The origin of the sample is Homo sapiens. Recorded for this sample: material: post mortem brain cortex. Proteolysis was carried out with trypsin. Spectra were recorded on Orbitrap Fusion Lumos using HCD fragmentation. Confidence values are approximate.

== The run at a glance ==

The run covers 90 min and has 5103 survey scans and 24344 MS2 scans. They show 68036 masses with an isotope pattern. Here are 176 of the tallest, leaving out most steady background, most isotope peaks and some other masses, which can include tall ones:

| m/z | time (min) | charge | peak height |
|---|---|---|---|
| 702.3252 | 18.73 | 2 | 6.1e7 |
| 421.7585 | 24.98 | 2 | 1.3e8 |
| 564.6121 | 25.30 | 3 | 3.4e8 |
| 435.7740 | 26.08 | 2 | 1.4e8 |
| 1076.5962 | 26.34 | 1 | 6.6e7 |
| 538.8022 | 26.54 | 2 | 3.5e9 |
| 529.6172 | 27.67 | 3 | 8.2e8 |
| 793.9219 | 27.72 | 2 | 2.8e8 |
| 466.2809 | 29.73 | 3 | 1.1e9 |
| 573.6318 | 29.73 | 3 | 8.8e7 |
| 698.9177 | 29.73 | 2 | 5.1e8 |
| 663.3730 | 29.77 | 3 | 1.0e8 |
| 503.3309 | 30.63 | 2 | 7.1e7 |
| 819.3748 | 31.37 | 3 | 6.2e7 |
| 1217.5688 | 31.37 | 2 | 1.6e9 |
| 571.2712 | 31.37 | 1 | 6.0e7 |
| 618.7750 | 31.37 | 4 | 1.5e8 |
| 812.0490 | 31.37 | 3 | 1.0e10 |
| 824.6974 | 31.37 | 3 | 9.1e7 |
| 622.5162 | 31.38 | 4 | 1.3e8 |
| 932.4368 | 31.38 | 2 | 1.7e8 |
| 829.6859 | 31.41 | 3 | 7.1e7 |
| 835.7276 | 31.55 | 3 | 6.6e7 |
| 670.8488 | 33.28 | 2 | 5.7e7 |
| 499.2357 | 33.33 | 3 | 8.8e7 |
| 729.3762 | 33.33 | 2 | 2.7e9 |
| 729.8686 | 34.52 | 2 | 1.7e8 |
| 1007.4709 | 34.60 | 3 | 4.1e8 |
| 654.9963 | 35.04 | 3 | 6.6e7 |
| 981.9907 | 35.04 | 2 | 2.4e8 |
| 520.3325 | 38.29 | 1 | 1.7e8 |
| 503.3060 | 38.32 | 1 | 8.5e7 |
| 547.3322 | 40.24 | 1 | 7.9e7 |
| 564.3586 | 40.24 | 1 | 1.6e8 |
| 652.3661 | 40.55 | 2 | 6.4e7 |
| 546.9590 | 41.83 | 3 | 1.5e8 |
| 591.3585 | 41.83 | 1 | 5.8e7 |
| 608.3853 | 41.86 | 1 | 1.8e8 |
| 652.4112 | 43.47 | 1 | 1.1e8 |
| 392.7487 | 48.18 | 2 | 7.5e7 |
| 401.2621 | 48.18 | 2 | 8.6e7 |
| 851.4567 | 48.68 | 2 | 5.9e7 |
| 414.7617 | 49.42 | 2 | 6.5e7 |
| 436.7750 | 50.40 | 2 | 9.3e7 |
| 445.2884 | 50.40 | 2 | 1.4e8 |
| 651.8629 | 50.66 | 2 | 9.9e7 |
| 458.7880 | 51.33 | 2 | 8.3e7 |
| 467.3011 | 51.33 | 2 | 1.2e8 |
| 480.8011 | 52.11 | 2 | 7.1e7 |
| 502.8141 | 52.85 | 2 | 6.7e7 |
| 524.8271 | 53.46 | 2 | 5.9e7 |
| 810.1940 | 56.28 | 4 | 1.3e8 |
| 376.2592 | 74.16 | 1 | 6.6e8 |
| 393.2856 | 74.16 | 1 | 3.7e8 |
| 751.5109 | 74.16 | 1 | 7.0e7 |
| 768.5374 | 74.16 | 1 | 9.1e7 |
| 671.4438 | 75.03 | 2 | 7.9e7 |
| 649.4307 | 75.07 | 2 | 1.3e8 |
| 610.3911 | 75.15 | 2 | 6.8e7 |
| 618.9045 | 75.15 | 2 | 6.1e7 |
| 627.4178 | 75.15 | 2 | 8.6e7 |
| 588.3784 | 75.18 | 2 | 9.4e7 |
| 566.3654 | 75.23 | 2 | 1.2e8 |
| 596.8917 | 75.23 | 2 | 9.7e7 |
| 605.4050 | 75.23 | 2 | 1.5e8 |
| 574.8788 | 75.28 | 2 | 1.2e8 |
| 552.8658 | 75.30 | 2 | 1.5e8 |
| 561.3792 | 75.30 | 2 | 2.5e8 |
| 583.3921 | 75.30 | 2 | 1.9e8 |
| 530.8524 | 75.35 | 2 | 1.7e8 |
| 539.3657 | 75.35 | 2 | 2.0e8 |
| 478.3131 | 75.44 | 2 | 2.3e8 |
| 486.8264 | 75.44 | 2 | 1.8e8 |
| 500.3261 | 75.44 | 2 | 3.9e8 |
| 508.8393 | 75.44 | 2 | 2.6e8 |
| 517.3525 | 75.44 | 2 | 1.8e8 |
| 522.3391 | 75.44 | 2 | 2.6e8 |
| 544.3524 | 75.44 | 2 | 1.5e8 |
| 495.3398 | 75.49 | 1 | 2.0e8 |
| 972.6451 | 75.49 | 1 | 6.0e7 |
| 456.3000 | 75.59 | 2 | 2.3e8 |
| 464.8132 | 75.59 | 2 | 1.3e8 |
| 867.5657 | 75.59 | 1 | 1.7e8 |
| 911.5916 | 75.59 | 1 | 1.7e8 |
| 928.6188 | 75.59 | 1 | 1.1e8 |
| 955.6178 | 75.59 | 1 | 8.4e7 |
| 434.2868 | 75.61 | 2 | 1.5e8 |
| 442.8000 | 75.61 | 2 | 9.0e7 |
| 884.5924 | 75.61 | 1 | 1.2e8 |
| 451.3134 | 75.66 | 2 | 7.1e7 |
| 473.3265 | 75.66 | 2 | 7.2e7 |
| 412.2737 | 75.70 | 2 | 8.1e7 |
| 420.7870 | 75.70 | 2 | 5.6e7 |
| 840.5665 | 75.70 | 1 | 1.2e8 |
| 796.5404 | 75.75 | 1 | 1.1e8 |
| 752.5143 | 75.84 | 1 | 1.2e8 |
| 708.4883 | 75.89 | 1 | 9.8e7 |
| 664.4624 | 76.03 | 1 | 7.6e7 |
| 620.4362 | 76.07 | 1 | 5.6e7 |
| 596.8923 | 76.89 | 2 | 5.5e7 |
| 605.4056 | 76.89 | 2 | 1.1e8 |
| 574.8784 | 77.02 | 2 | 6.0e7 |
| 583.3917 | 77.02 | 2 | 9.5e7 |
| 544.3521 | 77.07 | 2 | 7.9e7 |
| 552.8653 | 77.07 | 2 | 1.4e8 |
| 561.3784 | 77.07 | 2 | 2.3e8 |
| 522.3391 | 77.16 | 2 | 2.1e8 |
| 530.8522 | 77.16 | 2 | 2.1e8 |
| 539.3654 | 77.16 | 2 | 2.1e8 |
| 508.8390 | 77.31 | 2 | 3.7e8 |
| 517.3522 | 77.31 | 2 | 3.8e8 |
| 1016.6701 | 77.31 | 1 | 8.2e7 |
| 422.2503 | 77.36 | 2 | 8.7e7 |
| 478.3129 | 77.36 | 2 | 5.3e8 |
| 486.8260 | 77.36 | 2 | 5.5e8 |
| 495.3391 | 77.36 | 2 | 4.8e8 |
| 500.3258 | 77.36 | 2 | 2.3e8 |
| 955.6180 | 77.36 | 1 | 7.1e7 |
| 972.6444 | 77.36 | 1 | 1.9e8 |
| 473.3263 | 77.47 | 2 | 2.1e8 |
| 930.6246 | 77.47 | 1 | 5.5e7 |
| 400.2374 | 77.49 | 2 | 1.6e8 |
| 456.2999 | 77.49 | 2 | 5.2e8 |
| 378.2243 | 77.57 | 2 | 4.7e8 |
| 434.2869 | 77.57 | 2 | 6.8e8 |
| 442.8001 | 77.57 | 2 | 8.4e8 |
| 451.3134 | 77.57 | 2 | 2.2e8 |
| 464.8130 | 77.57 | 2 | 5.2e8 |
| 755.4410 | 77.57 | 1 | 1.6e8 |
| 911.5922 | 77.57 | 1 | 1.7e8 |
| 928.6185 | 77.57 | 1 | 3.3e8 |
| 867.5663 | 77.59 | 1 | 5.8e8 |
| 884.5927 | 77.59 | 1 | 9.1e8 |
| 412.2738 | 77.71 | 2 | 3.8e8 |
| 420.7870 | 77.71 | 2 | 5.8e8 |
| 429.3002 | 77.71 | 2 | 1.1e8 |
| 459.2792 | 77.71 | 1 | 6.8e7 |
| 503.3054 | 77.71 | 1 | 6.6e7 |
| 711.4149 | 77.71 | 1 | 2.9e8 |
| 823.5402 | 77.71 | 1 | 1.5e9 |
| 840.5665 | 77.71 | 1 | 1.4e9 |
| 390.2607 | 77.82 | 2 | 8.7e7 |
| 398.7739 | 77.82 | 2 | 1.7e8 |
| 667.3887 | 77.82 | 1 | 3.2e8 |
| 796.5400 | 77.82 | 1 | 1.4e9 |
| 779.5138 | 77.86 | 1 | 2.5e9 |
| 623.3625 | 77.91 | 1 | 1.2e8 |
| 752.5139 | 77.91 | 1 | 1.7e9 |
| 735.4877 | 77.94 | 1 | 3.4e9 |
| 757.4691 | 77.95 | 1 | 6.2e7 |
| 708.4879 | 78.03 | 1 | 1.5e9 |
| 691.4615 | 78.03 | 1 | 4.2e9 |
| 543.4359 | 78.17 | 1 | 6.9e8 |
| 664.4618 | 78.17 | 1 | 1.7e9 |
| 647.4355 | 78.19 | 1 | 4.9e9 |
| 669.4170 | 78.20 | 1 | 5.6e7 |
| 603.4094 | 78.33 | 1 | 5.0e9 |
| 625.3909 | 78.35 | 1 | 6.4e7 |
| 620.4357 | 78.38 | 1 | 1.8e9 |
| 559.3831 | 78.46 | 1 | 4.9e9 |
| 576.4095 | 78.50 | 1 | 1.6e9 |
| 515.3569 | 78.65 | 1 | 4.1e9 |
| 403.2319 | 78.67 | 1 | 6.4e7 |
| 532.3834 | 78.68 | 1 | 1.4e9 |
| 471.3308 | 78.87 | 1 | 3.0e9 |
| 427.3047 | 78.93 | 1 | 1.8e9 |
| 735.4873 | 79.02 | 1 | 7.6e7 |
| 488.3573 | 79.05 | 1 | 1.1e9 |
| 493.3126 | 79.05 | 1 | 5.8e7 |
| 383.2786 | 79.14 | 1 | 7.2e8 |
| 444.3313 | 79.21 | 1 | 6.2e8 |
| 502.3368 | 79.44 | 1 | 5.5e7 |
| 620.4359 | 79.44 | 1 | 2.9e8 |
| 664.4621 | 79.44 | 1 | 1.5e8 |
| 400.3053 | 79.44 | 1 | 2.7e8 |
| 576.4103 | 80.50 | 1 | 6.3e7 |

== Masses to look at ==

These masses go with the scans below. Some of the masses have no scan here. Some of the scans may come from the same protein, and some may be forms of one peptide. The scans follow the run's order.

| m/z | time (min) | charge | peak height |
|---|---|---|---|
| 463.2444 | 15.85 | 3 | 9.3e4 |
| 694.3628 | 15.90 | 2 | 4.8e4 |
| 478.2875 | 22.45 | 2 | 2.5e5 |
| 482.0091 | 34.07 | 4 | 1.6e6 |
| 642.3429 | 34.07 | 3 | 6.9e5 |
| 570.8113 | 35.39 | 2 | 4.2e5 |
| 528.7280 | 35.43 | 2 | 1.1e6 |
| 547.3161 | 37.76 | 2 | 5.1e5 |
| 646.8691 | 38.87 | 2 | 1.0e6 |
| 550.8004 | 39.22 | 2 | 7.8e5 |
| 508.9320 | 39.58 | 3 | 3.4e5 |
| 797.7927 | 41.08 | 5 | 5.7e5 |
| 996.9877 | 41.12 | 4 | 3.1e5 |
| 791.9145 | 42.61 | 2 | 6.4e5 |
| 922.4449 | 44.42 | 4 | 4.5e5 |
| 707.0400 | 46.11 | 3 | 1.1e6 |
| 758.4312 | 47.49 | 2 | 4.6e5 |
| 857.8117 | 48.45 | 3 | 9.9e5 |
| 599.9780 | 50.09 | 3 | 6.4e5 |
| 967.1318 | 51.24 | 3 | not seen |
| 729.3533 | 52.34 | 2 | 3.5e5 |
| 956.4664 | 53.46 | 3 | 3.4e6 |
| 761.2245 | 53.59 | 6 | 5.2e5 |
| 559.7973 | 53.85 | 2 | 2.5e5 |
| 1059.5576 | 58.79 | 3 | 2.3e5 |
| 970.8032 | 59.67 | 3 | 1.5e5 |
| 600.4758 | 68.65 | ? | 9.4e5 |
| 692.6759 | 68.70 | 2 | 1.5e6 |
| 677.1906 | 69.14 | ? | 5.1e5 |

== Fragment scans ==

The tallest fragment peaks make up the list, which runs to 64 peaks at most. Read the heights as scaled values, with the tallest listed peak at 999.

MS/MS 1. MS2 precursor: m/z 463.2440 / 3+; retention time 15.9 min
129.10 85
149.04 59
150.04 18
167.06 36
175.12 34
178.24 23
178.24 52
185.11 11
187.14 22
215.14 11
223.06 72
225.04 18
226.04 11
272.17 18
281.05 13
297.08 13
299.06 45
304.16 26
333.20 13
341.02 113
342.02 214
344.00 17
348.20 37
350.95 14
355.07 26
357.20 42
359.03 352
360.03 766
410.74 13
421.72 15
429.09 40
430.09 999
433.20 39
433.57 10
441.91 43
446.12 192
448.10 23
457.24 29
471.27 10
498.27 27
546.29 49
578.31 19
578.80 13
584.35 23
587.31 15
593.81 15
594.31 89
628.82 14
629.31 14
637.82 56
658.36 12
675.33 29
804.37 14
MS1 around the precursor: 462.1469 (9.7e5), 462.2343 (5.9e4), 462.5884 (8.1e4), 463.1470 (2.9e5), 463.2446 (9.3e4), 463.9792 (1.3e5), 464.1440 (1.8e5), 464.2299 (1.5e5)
Candidates:
1. LGREKEELEER - highly likely, 90%
Ion assignments:
y1 +R 175.12
y2 +E 304.16
y3 +E 433.20
y4 +L 546.29
y5 +E 675.33
y6 +E 804.37
y10^2 637.82
b5 584.35
b6^2 +E 357.20
b7^2 +E 421.72
y10-H2O^2 628.82
y10-NH3^2 629.31
b6-H2O^2 348.20
parent-H2O^3 457.24

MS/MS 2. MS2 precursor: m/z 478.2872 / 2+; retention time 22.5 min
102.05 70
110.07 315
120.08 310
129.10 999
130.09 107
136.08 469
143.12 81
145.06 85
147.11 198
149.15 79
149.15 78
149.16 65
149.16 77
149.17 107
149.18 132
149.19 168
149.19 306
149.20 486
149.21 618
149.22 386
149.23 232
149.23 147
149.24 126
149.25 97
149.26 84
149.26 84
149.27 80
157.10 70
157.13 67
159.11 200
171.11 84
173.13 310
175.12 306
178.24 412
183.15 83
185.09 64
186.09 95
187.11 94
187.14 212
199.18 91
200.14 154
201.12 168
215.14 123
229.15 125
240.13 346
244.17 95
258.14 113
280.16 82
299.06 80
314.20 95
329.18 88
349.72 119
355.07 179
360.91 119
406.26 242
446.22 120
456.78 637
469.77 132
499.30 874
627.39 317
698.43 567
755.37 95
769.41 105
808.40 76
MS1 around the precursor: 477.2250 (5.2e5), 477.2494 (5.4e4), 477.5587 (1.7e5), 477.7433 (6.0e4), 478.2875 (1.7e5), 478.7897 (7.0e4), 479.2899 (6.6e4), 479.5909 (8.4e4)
Candidates:
1. (carb)-TLAKPNIR - highly likely, 85%
Ion assignments:
y1 +R 175.12
y4 +PNI 499.30
y5 +K 627.39
y5^2 314.20
y6 +A 698.43
y6^2 349.72
y7^2 +L 406.26
b1 +(carb)-T 145.06
b2 +L 258.14
b3 +A 329.18
b2-H2O 240.13
parent-NH3^2 469.77

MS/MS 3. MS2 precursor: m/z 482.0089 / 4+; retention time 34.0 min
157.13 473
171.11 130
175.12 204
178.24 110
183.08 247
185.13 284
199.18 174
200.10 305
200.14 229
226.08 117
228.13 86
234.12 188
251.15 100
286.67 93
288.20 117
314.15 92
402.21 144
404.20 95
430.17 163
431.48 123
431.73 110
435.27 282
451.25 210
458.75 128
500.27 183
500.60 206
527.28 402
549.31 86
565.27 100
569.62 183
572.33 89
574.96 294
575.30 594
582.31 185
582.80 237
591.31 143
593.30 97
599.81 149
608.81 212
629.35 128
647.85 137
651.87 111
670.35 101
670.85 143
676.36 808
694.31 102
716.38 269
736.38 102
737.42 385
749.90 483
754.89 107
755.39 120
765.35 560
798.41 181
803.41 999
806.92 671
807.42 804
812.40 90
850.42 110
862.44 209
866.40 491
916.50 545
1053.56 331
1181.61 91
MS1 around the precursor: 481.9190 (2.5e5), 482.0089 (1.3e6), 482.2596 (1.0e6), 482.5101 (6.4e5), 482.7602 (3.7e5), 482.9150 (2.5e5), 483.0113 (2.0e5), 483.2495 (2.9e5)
Candidates:
1. IAQNFGLQHLSSGHFLR - almost certain, 99%
Ion assignments:
y1 +R 175.12
y2 +L 288.20
y3 +F 435.27
y4 +H 572.33
y4^2 286.67
y5 +G 629.35
y6 +S 716.38
y7 +S 803.41
y7^2 402.21
y8 +L 916.50
y8^2 458.75
y9 +H 1053.56
y9^2 527.28
y10 +Q 1181.61
y10^2 591.31
y11^2 +L 647.85
y12^2 +G 676.36
y12^3 451.25
y13^2 +F 749.90
y13^3 500.27
y14^2 +N 806.92
b2 +IA 185.13
y10-H2O^2 582.31
y10-NH3^2 582.80
y14-NH3^2 798.41
y15-NH3^2 862.44
a2 157.13
int(GL) 171.11
int(AQ) 200.10
int(HL) 251.15
int(AQN) 314.15
y13^3 13C 500.60
y14^2 13C 807.42

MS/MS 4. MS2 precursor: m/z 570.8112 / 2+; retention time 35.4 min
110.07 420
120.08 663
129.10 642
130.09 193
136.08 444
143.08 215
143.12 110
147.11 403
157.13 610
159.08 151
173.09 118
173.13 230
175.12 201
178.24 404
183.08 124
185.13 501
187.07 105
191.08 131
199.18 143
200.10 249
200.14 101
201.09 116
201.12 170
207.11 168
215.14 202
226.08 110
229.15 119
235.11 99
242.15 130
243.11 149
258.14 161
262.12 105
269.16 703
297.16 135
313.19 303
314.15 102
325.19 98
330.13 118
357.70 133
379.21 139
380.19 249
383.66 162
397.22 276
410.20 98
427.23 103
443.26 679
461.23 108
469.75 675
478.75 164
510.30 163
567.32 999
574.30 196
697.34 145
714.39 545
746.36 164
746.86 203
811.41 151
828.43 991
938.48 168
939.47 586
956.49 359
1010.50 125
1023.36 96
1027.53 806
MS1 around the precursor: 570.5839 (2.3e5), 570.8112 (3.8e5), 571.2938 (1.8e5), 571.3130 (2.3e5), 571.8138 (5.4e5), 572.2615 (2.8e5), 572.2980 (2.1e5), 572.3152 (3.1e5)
Compared with scan 3, this peptide measures about 784.40 Da lighter. The peaks in common include scan 3's b2. Moved by the same mass, divided by the ion's charge: that scan's y9 to 269.16 (y2 here), y10 to 397.22 (y3 here), y13^2 to 357.70 (y6^2 here).
Candidates:
1. IAQNFGLQHL - almost certain, 99%
Ion assignments:
y2 +HL 269.16
y3 +Q 397.22
y4 +L 510.30
y5 +G 567.32
y6 +F 714.39
y6^2 357.70
y7 +N 828.43
y8 +Q 956.49
y8^2 478.75
y9 +A 1027.53
b2 +IA 185.13
b3 +Q 313.19
b4 +N 427.23
b5 +F 574.30
y3-H2O 379.21
y3-NH3 380.19
y7-NH3 811.41
y8-NH3 939.47
y9-NH3 1010.50
b4-NH3 410.20
a2 157.13
int(AQ) 200.10
int(LQ) 242.15
int(QN) 243.11
int(NF) 262.12
int(AQN) 314.15
immonium H 110.07
immonium F 120.08

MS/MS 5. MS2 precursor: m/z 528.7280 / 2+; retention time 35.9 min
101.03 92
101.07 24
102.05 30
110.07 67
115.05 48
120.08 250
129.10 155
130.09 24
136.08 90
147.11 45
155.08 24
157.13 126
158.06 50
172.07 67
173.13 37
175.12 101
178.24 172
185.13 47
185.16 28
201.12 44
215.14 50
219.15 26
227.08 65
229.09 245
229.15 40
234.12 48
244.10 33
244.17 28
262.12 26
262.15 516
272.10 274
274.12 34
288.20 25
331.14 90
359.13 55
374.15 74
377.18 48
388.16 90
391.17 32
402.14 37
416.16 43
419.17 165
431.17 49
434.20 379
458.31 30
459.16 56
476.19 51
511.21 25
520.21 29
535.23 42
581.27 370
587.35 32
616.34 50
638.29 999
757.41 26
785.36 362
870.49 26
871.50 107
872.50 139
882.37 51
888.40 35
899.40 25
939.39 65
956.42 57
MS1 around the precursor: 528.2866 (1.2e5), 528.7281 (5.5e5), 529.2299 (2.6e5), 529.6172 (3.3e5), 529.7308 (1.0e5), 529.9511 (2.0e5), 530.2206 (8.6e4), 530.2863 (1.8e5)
Candidates:
1. (carb)-GGNFGFGDSR - highly likely, 90%
Ion assignments:
y1 +R 175.12
y2 +S 262.15
y3 +D 377.18
y4 +G 434.20
y5 +F 581.27
y6 +G 638.29
y7 +F 785.36
y8 +N 899.40
y9 +G 956.42
b1 +(carb)-G 101.03
b2 +G 158.06
b3 +N 272.10
b4 +F 419.17
b5 +G 476.19
y8-NH3 882.37
y9-NH3 939.39
b4-NH3 402.14
b5-NH3 459.16
a3 244.10
a4 391.17
parent-NH3^2 520.21
int(GN) 172.07
int(NF-CO) 234.12
int(NF) 262.12
immonium F 120.08

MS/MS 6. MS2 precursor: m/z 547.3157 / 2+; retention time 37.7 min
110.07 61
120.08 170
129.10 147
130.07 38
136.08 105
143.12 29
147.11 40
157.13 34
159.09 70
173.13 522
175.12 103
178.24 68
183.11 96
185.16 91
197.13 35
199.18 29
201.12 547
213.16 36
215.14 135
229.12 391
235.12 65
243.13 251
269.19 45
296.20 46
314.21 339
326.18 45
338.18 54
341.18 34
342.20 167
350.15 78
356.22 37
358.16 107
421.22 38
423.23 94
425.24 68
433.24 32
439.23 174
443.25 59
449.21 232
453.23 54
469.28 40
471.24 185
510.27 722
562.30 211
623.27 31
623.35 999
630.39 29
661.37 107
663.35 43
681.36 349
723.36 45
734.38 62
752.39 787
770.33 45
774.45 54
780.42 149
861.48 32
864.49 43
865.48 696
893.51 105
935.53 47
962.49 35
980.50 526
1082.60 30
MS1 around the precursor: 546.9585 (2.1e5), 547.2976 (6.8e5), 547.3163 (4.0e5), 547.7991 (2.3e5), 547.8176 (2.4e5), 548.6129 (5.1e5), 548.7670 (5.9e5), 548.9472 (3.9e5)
Candidates:
1. SLLVPDHVIT - almost certain, 99%
Ion assignments:
y4 469.28
y6 +PD 681.36
y6^2 341.18
y7 +V 780.42
y8 +L 893.51
b2 +SL 201.12
b3 +L 314.21
b8 861.48
y2-H2O 215.14
y6-H2O 663.35
b2-H2O 183.11
b3-H2O 296.20
a2 173.13
int(PDH) 350.15
int(LVPD) 425.24
int(VPDH) 449.21
int(PDHVI) 562.30
immonium H 110.07

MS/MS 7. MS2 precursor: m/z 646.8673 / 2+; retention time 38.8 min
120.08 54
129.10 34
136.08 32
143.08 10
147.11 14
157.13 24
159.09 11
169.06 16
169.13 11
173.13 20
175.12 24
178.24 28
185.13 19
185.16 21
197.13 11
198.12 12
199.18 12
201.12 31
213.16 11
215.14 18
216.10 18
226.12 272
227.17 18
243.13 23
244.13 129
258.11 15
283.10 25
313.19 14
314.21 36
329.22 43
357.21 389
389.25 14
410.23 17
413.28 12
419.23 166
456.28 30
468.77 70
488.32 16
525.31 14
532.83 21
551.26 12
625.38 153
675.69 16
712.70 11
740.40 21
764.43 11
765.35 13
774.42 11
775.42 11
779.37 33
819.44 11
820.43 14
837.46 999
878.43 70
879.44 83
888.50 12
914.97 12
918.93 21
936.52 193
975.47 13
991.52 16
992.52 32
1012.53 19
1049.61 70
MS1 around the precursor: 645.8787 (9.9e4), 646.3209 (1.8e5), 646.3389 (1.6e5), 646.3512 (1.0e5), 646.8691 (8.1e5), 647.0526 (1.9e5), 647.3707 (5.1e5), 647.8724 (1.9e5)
Candidates:
1. (carb)-SLLVPDHVITR - highly likely, 85%
Ion assignments:
y1 +R 175.12
y3 +IT 389.25
y4 +V 488.32
y5 +H 625.38
y5^2 313.19
y6 +D 740.40
y7 +P 837.46
y7^2 419.23
y8 +V 936.52
y8^2 468.77
y9 +L 1049.61
y9^2 525.31
b2 +(carb)-SL 244.13
b3 +L 357.21
b4 +V 456.28
y7-H2O 819.44
y7-NH3 820.43
y7-H2O^2 410.23
b2-H2O 226.12
a3 329.22
int(VP-CO) 169.13
int(LV-CO) 185.16
int(VP) 197.13
int(LL-CO) 199.18
int(LV) 213.16
int(IT) 215.14
int(LL) 227.17
int(VIT) 314.21

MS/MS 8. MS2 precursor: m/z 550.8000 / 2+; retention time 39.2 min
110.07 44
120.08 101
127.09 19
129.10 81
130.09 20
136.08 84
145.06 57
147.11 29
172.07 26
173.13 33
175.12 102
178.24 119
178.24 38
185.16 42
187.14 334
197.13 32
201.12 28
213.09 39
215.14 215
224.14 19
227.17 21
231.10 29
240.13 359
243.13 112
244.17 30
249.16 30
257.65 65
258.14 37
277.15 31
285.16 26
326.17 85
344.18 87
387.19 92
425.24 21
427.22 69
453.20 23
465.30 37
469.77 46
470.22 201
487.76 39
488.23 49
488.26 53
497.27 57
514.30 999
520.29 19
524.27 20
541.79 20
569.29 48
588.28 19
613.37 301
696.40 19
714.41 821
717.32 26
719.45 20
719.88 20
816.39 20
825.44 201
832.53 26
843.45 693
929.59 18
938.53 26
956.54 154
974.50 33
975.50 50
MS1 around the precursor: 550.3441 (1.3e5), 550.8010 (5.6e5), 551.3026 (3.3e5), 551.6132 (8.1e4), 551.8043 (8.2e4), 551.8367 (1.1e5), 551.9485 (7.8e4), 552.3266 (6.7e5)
Candidates:
1. (carb)-TLETVPLER - highly likely, 90%
Ion assignments:
y1 +R 175.12
y4 +PLE 514.30
y4^2 257.65
y5 +V 613.37
y6 +T 714.41
y7 +E 843.45
y8 +L 956.54
b1 +(carb)-T 145.06
b2 +L 258.14
b3 +E 387.19
b4 +T 488.23
y4-NH3 497.27
y6-H2O 696.40
y7-H2O 825.44
y8-H2O 938.53
y8-H2O^2 469.77
b2-H2O 240.13
b4-H2O 470.22
b5-H2O 569.29
parent-H2O^2 541.79
int(TV-CO) 173.13
int(VP) 197.13
int(TV) 201.12
int(ET-H2O) 213.09
int(LE-CO) 215.14
int(ET) 231.10
int(LE) 243.13
int(LET-H2O) 326.17
int(LET) 344.18
int(ETVP) 427.22

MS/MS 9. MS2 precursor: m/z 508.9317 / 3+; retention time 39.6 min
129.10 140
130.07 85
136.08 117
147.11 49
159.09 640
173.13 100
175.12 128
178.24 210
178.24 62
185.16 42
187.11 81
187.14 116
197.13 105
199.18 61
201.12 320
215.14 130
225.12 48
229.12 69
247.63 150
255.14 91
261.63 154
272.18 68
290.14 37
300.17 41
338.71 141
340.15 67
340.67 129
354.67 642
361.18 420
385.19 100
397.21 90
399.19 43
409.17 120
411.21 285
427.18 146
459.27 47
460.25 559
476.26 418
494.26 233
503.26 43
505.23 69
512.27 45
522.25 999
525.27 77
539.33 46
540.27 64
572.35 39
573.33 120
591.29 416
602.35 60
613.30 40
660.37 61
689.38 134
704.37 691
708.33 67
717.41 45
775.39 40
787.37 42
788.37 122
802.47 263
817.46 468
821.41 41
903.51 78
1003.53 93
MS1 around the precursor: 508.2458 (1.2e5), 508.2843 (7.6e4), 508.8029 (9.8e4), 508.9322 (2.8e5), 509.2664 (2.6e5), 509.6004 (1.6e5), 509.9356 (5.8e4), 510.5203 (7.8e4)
Candidates:
1. (carb)-RGQHWLLDGFPR - more likely than not, 70%
Ion assignments:
y1 +R 175.12
y4 +GFP 476.26
y5 +D 591.29
y6 +L 704.37
y7 +L 817.46
y8 +W 1003.53
b3 +(carb)-RGQ 385.19
b4 +H 522.25
b4^2 261.63
b5 +W 708.33
b5^2 354.67
b6 +L 821.41
b6^2 411.21
b8^2 +LD 525.27
y2-NH3 255.14
b4-NH3 505.23
a4 494.26
parent-NH3^3 503.26
int(LD-CO) 201.12
int(LD) 229.12
int(WL-CO) 272.18
int(WL) 300.17
immonium W 159.09

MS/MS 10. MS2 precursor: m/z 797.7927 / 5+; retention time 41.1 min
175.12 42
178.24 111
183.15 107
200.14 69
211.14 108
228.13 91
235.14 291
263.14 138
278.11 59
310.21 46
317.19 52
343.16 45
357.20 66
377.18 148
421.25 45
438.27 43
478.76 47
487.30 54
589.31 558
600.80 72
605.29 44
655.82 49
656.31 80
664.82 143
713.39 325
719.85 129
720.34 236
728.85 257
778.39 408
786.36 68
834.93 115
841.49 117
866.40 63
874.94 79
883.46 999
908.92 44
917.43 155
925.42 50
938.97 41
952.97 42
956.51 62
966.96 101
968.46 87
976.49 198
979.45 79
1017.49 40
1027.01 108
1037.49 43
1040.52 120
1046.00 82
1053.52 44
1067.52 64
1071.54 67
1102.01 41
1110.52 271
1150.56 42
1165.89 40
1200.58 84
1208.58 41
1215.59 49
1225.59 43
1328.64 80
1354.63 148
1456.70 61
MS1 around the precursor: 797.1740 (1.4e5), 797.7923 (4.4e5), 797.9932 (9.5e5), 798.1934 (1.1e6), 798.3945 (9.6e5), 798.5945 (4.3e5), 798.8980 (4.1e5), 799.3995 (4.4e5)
Candidates:
1. VYNLDFNPPHVHGIDDVTGEPLVQQEDDKPEAVAAR - almost certain, 99%
Ion assignments:
y1 +R 175.12
y3 +AA 317.19
y5 +AV 487.30
y7 +PE 713.39
y7^2 357.20
y8 +K 841.49
y8^2 421.25
y9 +D 956.51
y9^2 478.76
y10 +D 1071.54
y11 +E 1200.58
y11^2 600.80
y12 +Q 1328.64
y12^2 664.82
y13 +Q 1456.70
y13^2 728.85
y14^2 +V 778.39
y15^2 +L 834.93
y16^2 +P 883.46
y16^3 589.31
y18^2 +GE 976.49
y19^2 +T 1027.01
y29^3 1040.52
y32^3 +DFN 1165.89
b2 +VY 263.14
b3 +N 377.18
b5 +LD 605.29
b7 +FN 866.40
b16^2 917.43
b17^2 +V 966.96
b18^2 +T 1017.49
b19^2 +G 1046.00
b20^2 +E 1110.52
b22^2 +PL 1215.59
y12-H2O^2 655.82
y12-NH3^2 656.31
y13-H2O^2 719.85
y13-NH3^2 720.34
y16-NH3^2 874.94
y17-H2O^2 938.97
b16-NH3^2 908.92
b19-NH3^2 1037.49
b20-NH3^2 1102.01
a2 235.14
int(PL-CO) 183.15
int(NL-CO) 200.14
int(PL) 211.14
int(NL) 228.13
int(YN) 278.11
int(PLV) 310.21
int(NLD) 343.16
int(PLVQ) 438.27

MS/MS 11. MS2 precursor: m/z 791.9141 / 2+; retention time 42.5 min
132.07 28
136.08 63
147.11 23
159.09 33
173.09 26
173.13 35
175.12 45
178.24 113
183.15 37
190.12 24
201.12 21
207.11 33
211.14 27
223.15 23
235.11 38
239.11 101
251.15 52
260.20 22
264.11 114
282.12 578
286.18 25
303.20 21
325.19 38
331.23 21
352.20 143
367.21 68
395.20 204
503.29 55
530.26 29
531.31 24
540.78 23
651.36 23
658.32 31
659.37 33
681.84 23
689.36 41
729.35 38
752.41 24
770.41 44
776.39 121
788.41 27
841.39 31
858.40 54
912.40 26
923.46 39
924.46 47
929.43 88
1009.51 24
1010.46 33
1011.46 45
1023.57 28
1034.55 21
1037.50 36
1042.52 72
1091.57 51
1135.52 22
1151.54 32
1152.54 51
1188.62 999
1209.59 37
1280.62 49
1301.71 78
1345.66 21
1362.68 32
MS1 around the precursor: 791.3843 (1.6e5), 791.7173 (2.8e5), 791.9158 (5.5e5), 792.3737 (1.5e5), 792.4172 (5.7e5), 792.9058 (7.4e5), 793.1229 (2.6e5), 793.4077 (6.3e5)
Candidates:
1. (carb)-THLPGFVEQAEALK - highly likely, 90%
Ion assignments:
y1 +K 147.11
y2 +L 260.20
y3 +A 331.23
y5 +AE 531.31
y6 +Q 659.37
y7 +E 788.41
y9 +FV 1034.55
y10 +G 1091.57
y11 +P 1188.62
y12 +L 1301.71
y12^2 651.36
b2 +(carb)-TH 282.12
b3 +L 395.20
b8 924.46
b2-H2O 264.11
a3 367.21
int(LP-CO) 183.15
int(LP) 211.14
int(HL-CO) 223.15
int(HL) 251.15
int(PGFVE) 530.26
int(PGFVEQ) 658.32

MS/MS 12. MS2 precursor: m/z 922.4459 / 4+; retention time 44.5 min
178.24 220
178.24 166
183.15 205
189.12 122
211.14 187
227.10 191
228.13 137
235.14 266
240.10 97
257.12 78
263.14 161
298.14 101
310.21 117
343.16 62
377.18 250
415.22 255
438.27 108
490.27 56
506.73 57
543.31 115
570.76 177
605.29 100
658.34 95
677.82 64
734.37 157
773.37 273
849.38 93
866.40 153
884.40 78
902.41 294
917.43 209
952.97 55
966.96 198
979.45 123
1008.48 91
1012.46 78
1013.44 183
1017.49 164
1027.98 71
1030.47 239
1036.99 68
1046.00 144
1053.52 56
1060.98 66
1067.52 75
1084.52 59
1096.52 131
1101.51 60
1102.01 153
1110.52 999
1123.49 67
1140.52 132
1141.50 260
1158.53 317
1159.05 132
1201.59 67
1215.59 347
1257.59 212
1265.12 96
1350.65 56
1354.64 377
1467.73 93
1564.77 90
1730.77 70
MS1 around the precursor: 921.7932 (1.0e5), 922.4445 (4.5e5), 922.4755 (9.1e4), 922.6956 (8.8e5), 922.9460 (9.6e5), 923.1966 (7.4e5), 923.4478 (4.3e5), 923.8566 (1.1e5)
Compared with scan 10, the neutral mass is about 298.17 Da lighter. Shared peaks include that scan's b5, b7, b16^2, b17^2, b18^2, b19^2, b20^2 and b22^2. Shifted by that mass: that scan's y5 to 189.12 (y2 here), y7 to 415.22 (y4 here), y8 to 543.31 (y5 here), y9 to 658.34 (y6 here), y10 to 773.37 (y7 here).
Candidates:
1. VYNLDFNPPHVHGIDDVTGEPLVQQEDDKPEAV - almost certain, 99%
Ion assignments:
y2 +AV 189.12
y4 +PE 415.22
y5 +K 543.31
y6 +D 658.34
y7 +D 773.37
y8 +E 902.41
y9 +Q 1030.47
y10 +Q 1158.53
y11 +V 1257.59
y13 +PL 1467.73
y13^2 734.37
b2 +VY 263.14
b3 +N 377.18
b4 +L 490.27
b5 +D 605.29
b7 +FN 866.40
b16^2 917.43
b17^2 +V 966.96
b18^2 +T 1017.49
b19^2 +G 1046.00
b20^2 +E 1110.52
b21^2 +P 1159.05
b22^2 +L 1215.59
b23^2 +V 1265.12
y8-H2O 884.40
y9-H2O 1012.46
y9-NH3 1013.44
y9-H2O^2 506.73
y10-H2O 1140.52
y10-NH3 1141.50
y10-H2O^2 570.76
b7-NH3 849.38
b18-H2O^2 1008.48
b19-H2O^2 1036.99
b20-H2O^2 1101.51
b20-NH3^2 1102.01
a2 235.14
int(PL-CO) 183.15
int(PL) 211.14
int(EP) 227.10
int(NL) 228.13
int(QQ) 257.12
int(PEA) 298.14
int(PLV) 310.21
int(NLD) 343.16
int(PLVQ) 438.27

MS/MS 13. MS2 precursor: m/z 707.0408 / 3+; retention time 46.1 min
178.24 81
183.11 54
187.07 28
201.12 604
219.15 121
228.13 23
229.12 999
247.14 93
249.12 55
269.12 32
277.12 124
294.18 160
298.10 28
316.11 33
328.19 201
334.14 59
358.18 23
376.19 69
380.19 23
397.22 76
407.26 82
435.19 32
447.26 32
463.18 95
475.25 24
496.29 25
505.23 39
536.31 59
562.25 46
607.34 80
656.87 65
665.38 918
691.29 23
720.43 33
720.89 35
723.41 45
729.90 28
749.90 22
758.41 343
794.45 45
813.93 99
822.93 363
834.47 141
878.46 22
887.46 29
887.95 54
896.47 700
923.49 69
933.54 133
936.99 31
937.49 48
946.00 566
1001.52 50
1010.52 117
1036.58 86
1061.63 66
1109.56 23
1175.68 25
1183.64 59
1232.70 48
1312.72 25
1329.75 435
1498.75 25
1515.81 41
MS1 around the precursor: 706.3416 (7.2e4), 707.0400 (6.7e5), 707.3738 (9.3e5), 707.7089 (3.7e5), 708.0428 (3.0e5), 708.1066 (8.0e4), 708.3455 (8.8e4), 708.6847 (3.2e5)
Candidates:
1. VEVFEGEPGNKVNLAELFK - almost certain, 99%
Ion assignments:
y2 +FK 294.18
y3 +L 407.26
y4 +E 536.31
y5 +A 607.34
y6 +L 720.43
y7 +N 834.47
y8 +V 933.54
y9 +K 1061.63
y10 +N 1175.68
y11 +G 1232.70
y12 +P 1329.75
y12^2 665.38
y13^2 +E 729.90
y14 +G 1515.81
y14^2 758.41
y15^2 +E 822.93
y16^2 +F 896.47
y17^2 +V 946.00
y18^2 +E 1010.52
b2 +VE 229.12
b3 +V 328.19
b4 +F 475.25
y12-NH3 1312.72
y12-NH3^2 656.87
y13-H2O^2 720.89
y14-NH3^2 749.90
y15-H2O^2 813.93
y16-H2O^2 887.46
y16-NH3^2 887.95
y17-H2O^2 936.99
y17-NH3^2 937.49
y18-H2O^2 1001.52
a2 201.12
a4 447.26
int(EG) 187.07
int(VF-CO) 219.15
int(NL) 228.13
int(VF) 247.14
int(FE-CO) 249.12
int(PGN) 269.12
int(FE) 277.12
int(EGE-H2O) 298.10
int(EGE) 316.11
int(FEG) 334.14
int(EVF-H2O) 358.18
int(EVF) 376.19
int(PGNK) 397.22
int(FEGE) 463.18
int(PGNKV) 496.29
int(EVFE) 505.23

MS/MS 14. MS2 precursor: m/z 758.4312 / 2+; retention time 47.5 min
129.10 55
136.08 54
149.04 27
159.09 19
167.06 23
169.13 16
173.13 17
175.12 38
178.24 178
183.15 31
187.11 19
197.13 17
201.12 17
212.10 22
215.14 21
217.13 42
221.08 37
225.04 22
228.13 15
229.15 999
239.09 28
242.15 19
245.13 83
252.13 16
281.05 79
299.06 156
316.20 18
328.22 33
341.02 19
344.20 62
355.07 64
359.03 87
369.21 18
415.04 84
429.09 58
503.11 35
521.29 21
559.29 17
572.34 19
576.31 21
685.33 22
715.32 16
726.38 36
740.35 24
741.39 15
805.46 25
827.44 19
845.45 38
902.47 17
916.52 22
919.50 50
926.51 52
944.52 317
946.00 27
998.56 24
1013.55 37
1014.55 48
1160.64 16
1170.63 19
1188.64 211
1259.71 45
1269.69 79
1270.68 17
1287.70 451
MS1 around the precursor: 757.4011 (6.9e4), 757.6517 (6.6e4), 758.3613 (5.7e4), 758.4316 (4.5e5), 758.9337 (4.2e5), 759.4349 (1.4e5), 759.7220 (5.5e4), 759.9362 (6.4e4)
Candidates:
1. KIGYNPATVPFVPI - highly likely, 90%
Ion assignments:
y2 +PI 229.15
y3 +V 328.22
y5 +PF 572.34
b5 576.31
b8 +PAT 845.45
b9 +V 944.52
b10^2 +P 521.29
b11 +F 1188.64
b12 +V 1287.70
b5-NH3 559.29
b8-H2O 827.44
b9-H2O 926.51
b11-H2O 1170.63
b12-H2O 1269.69
b12-NH3 1270.68
a9 916.52
a11 1160.64
a12 1259.71
int(VP-CO) 169.13
int(TV-CO) 173.13
int(VP) 197.13
int(TV) 201.12
int(NP) 212.10
int(PF-CO) 217.13
int(PF) 245.13
int(VPF) 344.20
int(PATV) 369.21
immonium Y 136.08

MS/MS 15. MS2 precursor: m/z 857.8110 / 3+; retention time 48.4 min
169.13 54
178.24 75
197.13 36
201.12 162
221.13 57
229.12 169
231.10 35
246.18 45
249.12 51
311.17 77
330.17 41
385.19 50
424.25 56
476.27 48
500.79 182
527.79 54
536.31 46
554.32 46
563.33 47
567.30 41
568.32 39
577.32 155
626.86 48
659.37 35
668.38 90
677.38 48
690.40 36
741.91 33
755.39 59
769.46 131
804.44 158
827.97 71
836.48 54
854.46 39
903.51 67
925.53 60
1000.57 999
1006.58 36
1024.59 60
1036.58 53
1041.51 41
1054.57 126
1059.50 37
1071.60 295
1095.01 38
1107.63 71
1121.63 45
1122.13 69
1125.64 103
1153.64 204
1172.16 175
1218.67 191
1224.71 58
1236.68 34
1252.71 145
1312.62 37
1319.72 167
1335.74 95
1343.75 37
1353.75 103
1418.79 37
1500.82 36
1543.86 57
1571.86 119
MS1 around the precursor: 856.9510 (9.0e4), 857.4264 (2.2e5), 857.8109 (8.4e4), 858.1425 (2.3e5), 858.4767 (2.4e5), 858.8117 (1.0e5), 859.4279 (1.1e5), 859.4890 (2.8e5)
Candidates:
1. VETGILRPGMVVTFAPVNITTEVK - almost certain, 99%
Ion assignments:
y2 +VK 246.18
y4 +TE 476.27
y5 +T 577.32
y6 +I 690.40
y7 +N 804.44
y8 +V 903.51
y9 +P 1000.57
y9^2 500.79
y10 +A 1071.60
y10^2 536.31
y11 +F 1218.67
y12 +T 1319.72
y13 +V 1418.79
y19^2 1036.58
y21^2 +GI 1121.63
y22^2 +T 1172.16
y23^2 +E 1236.68
b2 +VE 229.12
b3 +T 330.17
b7 769.46
b10 +PGM 1054.57
b10^2 527.79
b11 +V 1153.64
b12 +V 1252.71
b12^2 626.86
b13 +T 1353.75
b13^2 677.38
b14 +F 1500.82
b15 +A 1571.86
b11-H2O^2 568.32
b13-H2O 1335.74
b13-H2O^2 668.38
b14-H2O^2 741.91
a2 201.12
a11 1125.64
a12 1224.71
a15 1543.86
int(PV-CO) 169.13
int(PV) 197.13
int(TF-CO) 221.13
int(ET) 231.10
int(TF) 249.12
int(PVN) 311.17
int(PGMV) 385.19
int(PVNI) 424.25
y21^2 13C 1122.13

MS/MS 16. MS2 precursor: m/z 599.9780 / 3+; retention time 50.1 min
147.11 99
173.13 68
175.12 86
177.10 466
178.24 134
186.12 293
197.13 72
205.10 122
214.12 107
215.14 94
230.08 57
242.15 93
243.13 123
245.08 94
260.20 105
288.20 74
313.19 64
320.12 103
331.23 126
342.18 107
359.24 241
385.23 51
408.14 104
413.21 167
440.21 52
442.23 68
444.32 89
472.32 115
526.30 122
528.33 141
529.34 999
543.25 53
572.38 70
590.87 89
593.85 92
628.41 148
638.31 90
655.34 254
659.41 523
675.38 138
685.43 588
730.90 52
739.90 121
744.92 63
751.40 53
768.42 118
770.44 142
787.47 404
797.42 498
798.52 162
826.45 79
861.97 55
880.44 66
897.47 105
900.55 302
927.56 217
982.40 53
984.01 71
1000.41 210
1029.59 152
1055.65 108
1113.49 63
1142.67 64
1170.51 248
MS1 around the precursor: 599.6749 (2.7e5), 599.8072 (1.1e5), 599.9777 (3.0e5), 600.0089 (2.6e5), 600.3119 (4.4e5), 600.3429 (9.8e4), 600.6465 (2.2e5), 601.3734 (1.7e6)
Candidates:
1. GFDEYMKELGVGIALR - almost certain, 99%
Ion assignments:
y1 +R 175.12
y2 +L 288.20
y3 +A 359.24
y4 +I 472.32
y5 +G 529.34
y6 +V 628.41
y7 +G 685.43
y8 +L 798.52
y9 +E 927.56
y10 +K 1055.65
y10^2 528.33
y11^2 +M 593.85
y12^2 +Y 675.38
y13^2 +E 739.90
y14^2 +D 797.42
b2 +GF 205.10
b3 +D 320.12
b8 1000.41
b9 +L 1113.49
b10 +G 1170.51
y13-H2O^2 730.90
b8-H2O 982.40
a2 177.10
int(EL-CO) 215.14
int(GIA) 242.15
int(EL) 243.13
int(DE) 245.08
int(DEY) 408.14
Probable co-eluting peptide: NVQALEIELQSQLALK (3+), giving y1 147.11, b2 214.12, y2 260.20, y3 331.23, b3 342.18, b4 413.21, y4 444.32, b5 526.30, y5 572.38, b6 655.34, y6 659.41, b7 768.42, y7 787.47, b8 897.47, y8 900.55, y9 1029.59, y10 1142.67

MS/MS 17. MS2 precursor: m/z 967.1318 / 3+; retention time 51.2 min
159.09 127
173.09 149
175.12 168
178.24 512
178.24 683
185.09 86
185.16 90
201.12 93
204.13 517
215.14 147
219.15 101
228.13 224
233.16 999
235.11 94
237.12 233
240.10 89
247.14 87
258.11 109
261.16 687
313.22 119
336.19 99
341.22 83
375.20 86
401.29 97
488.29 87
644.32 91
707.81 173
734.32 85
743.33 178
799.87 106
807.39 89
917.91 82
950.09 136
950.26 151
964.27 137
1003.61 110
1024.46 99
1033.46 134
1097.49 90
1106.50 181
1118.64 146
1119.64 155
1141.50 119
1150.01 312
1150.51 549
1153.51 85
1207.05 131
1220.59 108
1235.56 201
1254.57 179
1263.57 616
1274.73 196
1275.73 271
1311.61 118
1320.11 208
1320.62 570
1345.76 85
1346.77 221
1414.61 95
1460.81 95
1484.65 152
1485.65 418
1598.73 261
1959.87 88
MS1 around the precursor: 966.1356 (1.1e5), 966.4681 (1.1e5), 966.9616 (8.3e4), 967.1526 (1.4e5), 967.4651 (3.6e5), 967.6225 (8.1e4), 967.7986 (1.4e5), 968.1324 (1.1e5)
Candidates:
1. LFIGGLSFETTEESLRNYYEQW(diox)GK - less likely, 30%
Ion assignments:
y2 +GK 204.13
y14^2 917.91
y17^2 +FET 1106.50
y18^2 +S 1150.01
y21^2 +GGL 1263.57
y22^2 +I 1320.11
b2 +LF 261.16
b5 +IGG 488.29
y17-H2O^2 1097.49
y18-NH3^2 1141.50
y21-H2O^2 1254.57
y22-NH3^2 1311.61
a2 233.16
int(IGG) 228.13
int(IGGL) 341.22
int(FIGG) 375.20
immonium W 159.09
y18^2 13C 1150.51
y22^2 13C 1320.62

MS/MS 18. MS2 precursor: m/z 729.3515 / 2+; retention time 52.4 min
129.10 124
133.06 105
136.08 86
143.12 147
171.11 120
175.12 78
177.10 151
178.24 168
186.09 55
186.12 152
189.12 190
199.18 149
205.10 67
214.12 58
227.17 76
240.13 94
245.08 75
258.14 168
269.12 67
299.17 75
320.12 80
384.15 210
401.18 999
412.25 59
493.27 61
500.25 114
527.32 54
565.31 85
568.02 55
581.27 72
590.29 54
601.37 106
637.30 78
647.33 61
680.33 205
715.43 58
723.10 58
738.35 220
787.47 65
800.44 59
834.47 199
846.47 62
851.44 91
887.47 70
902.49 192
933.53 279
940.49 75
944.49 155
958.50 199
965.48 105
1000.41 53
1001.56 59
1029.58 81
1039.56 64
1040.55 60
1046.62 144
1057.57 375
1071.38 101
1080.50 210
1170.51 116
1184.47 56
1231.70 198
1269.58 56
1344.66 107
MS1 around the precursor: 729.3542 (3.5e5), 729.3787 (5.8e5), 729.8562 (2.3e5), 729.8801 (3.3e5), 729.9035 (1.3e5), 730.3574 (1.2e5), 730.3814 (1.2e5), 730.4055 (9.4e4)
Relative to scan 16, the neutral mass is about 340.22 Da lighter. The peaks in common include scan 16's b2, b3, b8 and b10. Shifted by that mass: that scan's y5 to 189.12 (y2 here), y10 to 715.43 (y7 here).
Candidates:
1. GFDEYMKELGVGI - highly likely, 90%
Ion assignments:
y2 +GI 189.12
y7 715.43
y8 +M 846.47
b2 +GF 205.10
b3 +D 320.12
b8 1000.41
b10 +LG 1170.51
b11 +V 1269.58
y2-H2O 171.11
a2 177.10
immonium Y 136.08

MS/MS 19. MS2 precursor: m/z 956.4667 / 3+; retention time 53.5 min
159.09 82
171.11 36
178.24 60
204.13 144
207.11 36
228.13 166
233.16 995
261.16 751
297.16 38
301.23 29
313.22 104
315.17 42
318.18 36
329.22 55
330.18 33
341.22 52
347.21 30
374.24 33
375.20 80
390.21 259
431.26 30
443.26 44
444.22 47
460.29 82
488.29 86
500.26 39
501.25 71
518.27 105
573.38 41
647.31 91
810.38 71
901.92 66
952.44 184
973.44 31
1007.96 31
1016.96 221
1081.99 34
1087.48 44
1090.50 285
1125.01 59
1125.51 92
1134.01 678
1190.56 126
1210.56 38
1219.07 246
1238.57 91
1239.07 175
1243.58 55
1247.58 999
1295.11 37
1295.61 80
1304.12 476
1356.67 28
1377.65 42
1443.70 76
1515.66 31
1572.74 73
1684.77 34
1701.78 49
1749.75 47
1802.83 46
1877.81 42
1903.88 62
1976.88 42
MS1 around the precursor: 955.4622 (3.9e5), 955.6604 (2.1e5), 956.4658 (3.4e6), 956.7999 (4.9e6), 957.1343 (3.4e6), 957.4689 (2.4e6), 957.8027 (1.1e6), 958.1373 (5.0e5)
Candidates:
1. LFIGGLSFETTEESLRNYYEQWGK - almost certain, 99%
Ion assignments:
y2 +GK 204.13
y3 +W 390.21
y4 +Q 518.27
y5 +E 647.31
y6 +Y 810.38
y7 +Y 973.44
y8 +N 1087.48
y9 +R 1243.58
y10 +L 1356.67
y11 +S 1443.70
y12 +E 1572.74
y13 +E 1701.78
y14 +T 1802.83
y14^2 901.92
y15 +T 1903.88
y15^2 952.44
y16^2 +E 1016.96
y17^2 +F 1090.50
y18^2 +S 1134.01
y19^2 +L 1190.56
y20^2 +G 1219.07
y21^2 +G 1247.58
y22^2 +I 1304.12
y23^2 +F 1377.65
b2 +LF 261.16
b3 +I 374.24
b4 +G 431.26
b5 +G 488.29
y4-H2O 500.26
y4-NH3 501.25
y16-H2O^2 1007.96
y17-NH3^2 1081.99
y18-H2O^2 1125.01
y18-NH3^2 1125.51
y20-NH3^2 1210.56
y21-H2O^2 1238.57
y21-NH3^2 1239.07
y22-H2O^2 1295.11
y22-NH3^2 1295.61
a2 233.16
a5 460.29
int(IG) 171.11
int(IGG) 228.13
int(GGLS) 315.17
int(FIG) 318.18
int(IGGL) 341.22
int(FIGG) 375.20
immonium W 159.09

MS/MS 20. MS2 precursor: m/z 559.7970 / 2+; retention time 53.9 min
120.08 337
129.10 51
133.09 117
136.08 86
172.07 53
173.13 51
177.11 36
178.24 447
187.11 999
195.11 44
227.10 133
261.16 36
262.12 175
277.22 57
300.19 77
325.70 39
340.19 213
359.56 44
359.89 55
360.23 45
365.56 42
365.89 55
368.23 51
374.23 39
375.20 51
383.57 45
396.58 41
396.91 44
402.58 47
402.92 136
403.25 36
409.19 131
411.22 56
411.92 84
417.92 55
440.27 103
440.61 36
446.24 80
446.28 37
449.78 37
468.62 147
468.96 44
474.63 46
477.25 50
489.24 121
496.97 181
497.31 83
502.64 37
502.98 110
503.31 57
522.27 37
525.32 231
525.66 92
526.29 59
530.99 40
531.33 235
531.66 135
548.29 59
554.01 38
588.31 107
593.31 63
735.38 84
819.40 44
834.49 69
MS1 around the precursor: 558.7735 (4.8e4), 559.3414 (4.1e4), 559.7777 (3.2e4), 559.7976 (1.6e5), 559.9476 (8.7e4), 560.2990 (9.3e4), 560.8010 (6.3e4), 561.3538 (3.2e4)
Candidates:
1. FNFLAPELPA - almost certain, 99%
Ion assignments:
y2 +PA 187.11
y3 +L 300.19
y5 +PE 526.29
b2 +FN 262.12
b3 +F 409.19
b4 +L 522.27
b5 +A 593.31
b7 +PE 819.40
y4-H2O 411.22
int(PEL) 340.19
int(NFL) 375.20
int(NFLA) 446.24
immonium F 120.08

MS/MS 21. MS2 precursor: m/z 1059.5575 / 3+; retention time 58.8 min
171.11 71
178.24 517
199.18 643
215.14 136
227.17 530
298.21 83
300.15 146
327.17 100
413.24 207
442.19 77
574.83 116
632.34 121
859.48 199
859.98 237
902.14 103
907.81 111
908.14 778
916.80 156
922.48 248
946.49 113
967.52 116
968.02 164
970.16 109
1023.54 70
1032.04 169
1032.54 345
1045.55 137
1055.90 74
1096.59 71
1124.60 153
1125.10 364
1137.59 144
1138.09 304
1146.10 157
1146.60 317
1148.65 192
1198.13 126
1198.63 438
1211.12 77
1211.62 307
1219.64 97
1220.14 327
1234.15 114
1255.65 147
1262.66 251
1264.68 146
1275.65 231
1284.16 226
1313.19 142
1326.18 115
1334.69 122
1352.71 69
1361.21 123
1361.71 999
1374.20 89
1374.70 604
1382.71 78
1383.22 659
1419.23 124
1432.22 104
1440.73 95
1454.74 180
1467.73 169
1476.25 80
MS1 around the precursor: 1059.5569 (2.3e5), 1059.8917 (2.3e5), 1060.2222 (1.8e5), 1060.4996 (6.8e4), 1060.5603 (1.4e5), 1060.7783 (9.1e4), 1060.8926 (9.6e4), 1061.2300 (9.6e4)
Candidates:
1. LLADPTGAFGK(carb)ETDLLLDDSLVSIFGNRR - less likely, 35%
Ion assignments:
y10 1148.65
y10^2 574.83
y11^2 +D 632.34
y15^2 859.48
y17^2 +TD 967.52
y18^2 +E 1032.04
y20^2 +GK(carb) 1146.10
y21^2 +F 1219.64
y25^2 1382.71
b2 +LL 227.17
b3 +A 298.21
b4 +D 413.24
y20-NH3^2 1137.59
y21-NH3^2 1211.12
y25-NH3^2 1374.20
b24-H2O^2 1255.65
a2 199.18
int(LAD) 300.15
int(PTGA) 327.17
y15^2 13C 859.98
y17^2 13C 968.02
y18^2 13C 1032.54
y20-NH3^2 13C 1138.09
y20^2 13C 1146.60

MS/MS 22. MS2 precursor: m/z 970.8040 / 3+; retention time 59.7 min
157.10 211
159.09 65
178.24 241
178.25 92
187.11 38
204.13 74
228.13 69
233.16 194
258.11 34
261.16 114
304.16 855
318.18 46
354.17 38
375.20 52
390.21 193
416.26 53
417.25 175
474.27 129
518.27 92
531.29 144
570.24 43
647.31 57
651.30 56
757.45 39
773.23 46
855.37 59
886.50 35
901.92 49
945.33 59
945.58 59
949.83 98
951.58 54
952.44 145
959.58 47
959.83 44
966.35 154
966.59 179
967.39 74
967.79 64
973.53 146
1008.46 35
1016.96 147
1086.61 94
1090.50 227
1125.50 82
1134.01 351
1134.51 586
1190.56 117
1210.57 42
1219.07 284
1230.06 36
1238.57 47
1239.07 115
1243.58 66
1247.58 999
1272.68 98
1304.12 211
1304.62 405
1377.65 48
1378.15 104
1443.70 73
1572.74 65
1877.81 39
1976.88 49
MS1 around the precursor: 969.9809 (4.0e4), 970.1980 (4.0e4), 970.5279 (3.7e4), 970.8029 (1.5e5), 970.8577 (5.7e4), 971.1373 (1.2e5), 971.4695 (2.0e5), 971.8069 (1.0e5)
Relative to scan 19, the neutral mass is about 43.01 Da heavier. The peaks in common include scan 19's y16^2, y17^2, y18^2, y19^2, y20^2, y21^2, y22^2 and y23^2. Shifted by that mass: that scan's b2 to 304.16, b3 to 417.25, b4 to 474.27, b5 to 531.29.
Candidates:
1. (carb)-LFIGGLSFETTEESLRNYYEQWGK - highly likely, 90%
Ion assignments:
y2 +GK 204.13
y3 +W 390.21
y4 +Q 518.27
y5 +E 647.31
y9 1243.58
y11 +SL 1443.70
y12 +E 1572.74
y14^2 +TE 901.92
y15^2 +T 952.44
y16^2 +E 1016.96
y17^2 +F 1090.50
y18^2 +S 1134.01
y19^2 +L 1190.56
y20^2 +G 1219.07
y21^2 +G 1247.58
y22^2 +I 1304.12
y23^2 +F 1377.65
b1 +(carb)-L 157.10
b2 +F 304.16
b3 +I 417.25
b4 +G 474.27
b5 +G 531.29
y2-NH3 187.11
y16-NH3^2 1008.46
y18-NH3^2 1125.50
y21-H2O^2 1238.57
y21-NH3^2 1239.07
int(IGG) 228.13
int(FI-CO) 233.16
int(EQ) 258.11
int(FI) 261.16
int(FIG) 318.18
int(FIGG) 375.20
immonium W 159.09
y18^2 13C 1134.51
y22^2 13C 1304.62
y23^2 13C 1378.15

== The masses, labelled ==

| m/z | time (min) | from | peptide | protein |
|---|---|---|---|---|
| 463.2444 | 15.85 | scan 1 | LGREKEELEER | FBXO41 |
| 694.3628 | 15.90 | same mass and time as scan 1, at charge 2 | LGREKEELEER | FBXO41 |
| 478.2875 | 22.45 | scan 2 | (carb)-TLAKPNIR | HADHB |
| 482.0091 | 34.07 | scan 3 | IAQNFGLQHLSSGHFLR | AK4 |
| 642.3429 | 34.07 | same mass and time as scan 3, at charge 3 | IAQNFGLQHLSSGHFLR | AK4 |
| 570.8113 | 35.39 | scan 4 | IAQNFGLQHL | AK4 |
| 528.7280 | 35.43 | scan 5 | (carb)-GGNFGFGDSR | HNRNPA2B1 |
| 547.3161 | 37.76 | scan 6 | SLLVPDHVIT | AK4 |
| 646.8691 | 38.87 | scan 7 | (carb)-SLLVPDHVITR | AK4 |
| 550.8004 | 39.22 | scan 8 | (carb)-TLETVPLER | HNRNPA2B1 |
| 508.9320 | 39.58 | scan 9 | (carb)-RGQHWLLDGFPR (uncertain) | AK4, if the peptide is right |
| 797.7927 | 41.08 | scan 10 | VYNLDFNPPHVHGIDDVTGEPLVQQEDDKPEAVAAR | AK4 |
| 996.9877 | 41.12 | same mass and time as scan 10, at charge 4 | VYNLDFNPPHVHGIDDVTGEPLVQQEDDKPEAVAAR | AK4 |
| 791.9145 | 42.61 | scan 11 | (carb)-THLPGFVEQAEALK | PRDX5 |
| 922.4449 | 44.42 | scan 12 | VYNLDFNPPHVHGIDDVTGEPLVQQEDDKPEAV | AK4 |
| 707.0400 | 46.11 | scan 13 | VEVFEGEPGNKVNLAELFK | PRDX5 |
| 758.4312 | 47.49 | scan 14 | KIGYNPATVPFVPI | EEF1A2 |
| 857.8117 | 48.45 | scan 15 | VETGILRPGMVVTFAPVNITTEVK | EEF1A2 |
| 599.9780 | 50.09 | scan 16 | GFDEYMKELGVGIALR | FABP5 |
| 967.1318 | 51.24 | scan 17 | LFIGGLSFETTEESLRNYYEQW(diox)GK (only a guess) | HNRNPA2B1, if the peptide is right |
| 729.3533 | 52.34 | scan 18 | GFDEYMKELGVGI | FABP5 |
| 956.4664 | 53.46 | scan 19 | LFIGGLSFETTEESLRNYYEQWGK | HNRNPA2B1 |
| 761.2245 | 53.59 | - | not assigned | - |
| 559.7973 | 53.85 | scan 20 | FNFLAPELPA | HADHB |
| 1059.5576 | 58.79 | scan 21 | LLADPTGAFGK(carb)ETDLLLDDSLVSIFGNRR (only a guess) | PRDX5, if the peptide is right |
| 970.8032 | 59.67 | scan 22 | (carb)-LFIGGLSFETTEESLRNYYEQWGK | HNRNPA2B1 |
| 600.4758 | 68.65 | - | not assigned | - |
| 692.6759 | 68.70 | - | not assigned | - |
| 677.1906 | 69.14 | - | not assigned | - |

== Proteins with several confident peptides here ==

- Scans 2 and 20: 2 peptides of Trifunctional enzyme subunit beta, mitochondrial (HADHB, P55084). These scans cover residues 45-52 and 204-213 of its 474 residues.
- Scans 3, 4, 6, 7, 10 and 12: 6 peptides of Adenylate kinase 4, mitochondrial (AK4, P27144). These scans cover residues 25-41, 61-71 and 135-170 of its 223 residues. Scan 9 may belong here too.
- Scans 5, 8, 19 and 22: 3 peptides of Heterogeneous nuclear ribonucleoproteins A2/B1 (HNRNPA2B1, P22626). These scans cover residues 4-12, 23-46 and 204-213 of its 353 residues. Scan 17 may belong here too.
- Scans 11 and 13: 2 peptides of Peroxiredoxin-5, mitochondrial (PRDX5, P30044). These scans cover residues 65-83 and 103-116 of its 214 residues. Scan 21 may belong here too.
- Scans 14 and 15: 2 peptides of Elongation factor 1-alpha 2 (EEF1A2, Q05639). These scans cover residues 180-193 and 267-290 of its 463 residues.
- Scans 16 and 18: 2 peptides of Fatty acid-binding protein 5 (FABP5, Q01469). These scans cover residues 18-33 of its 135 residues.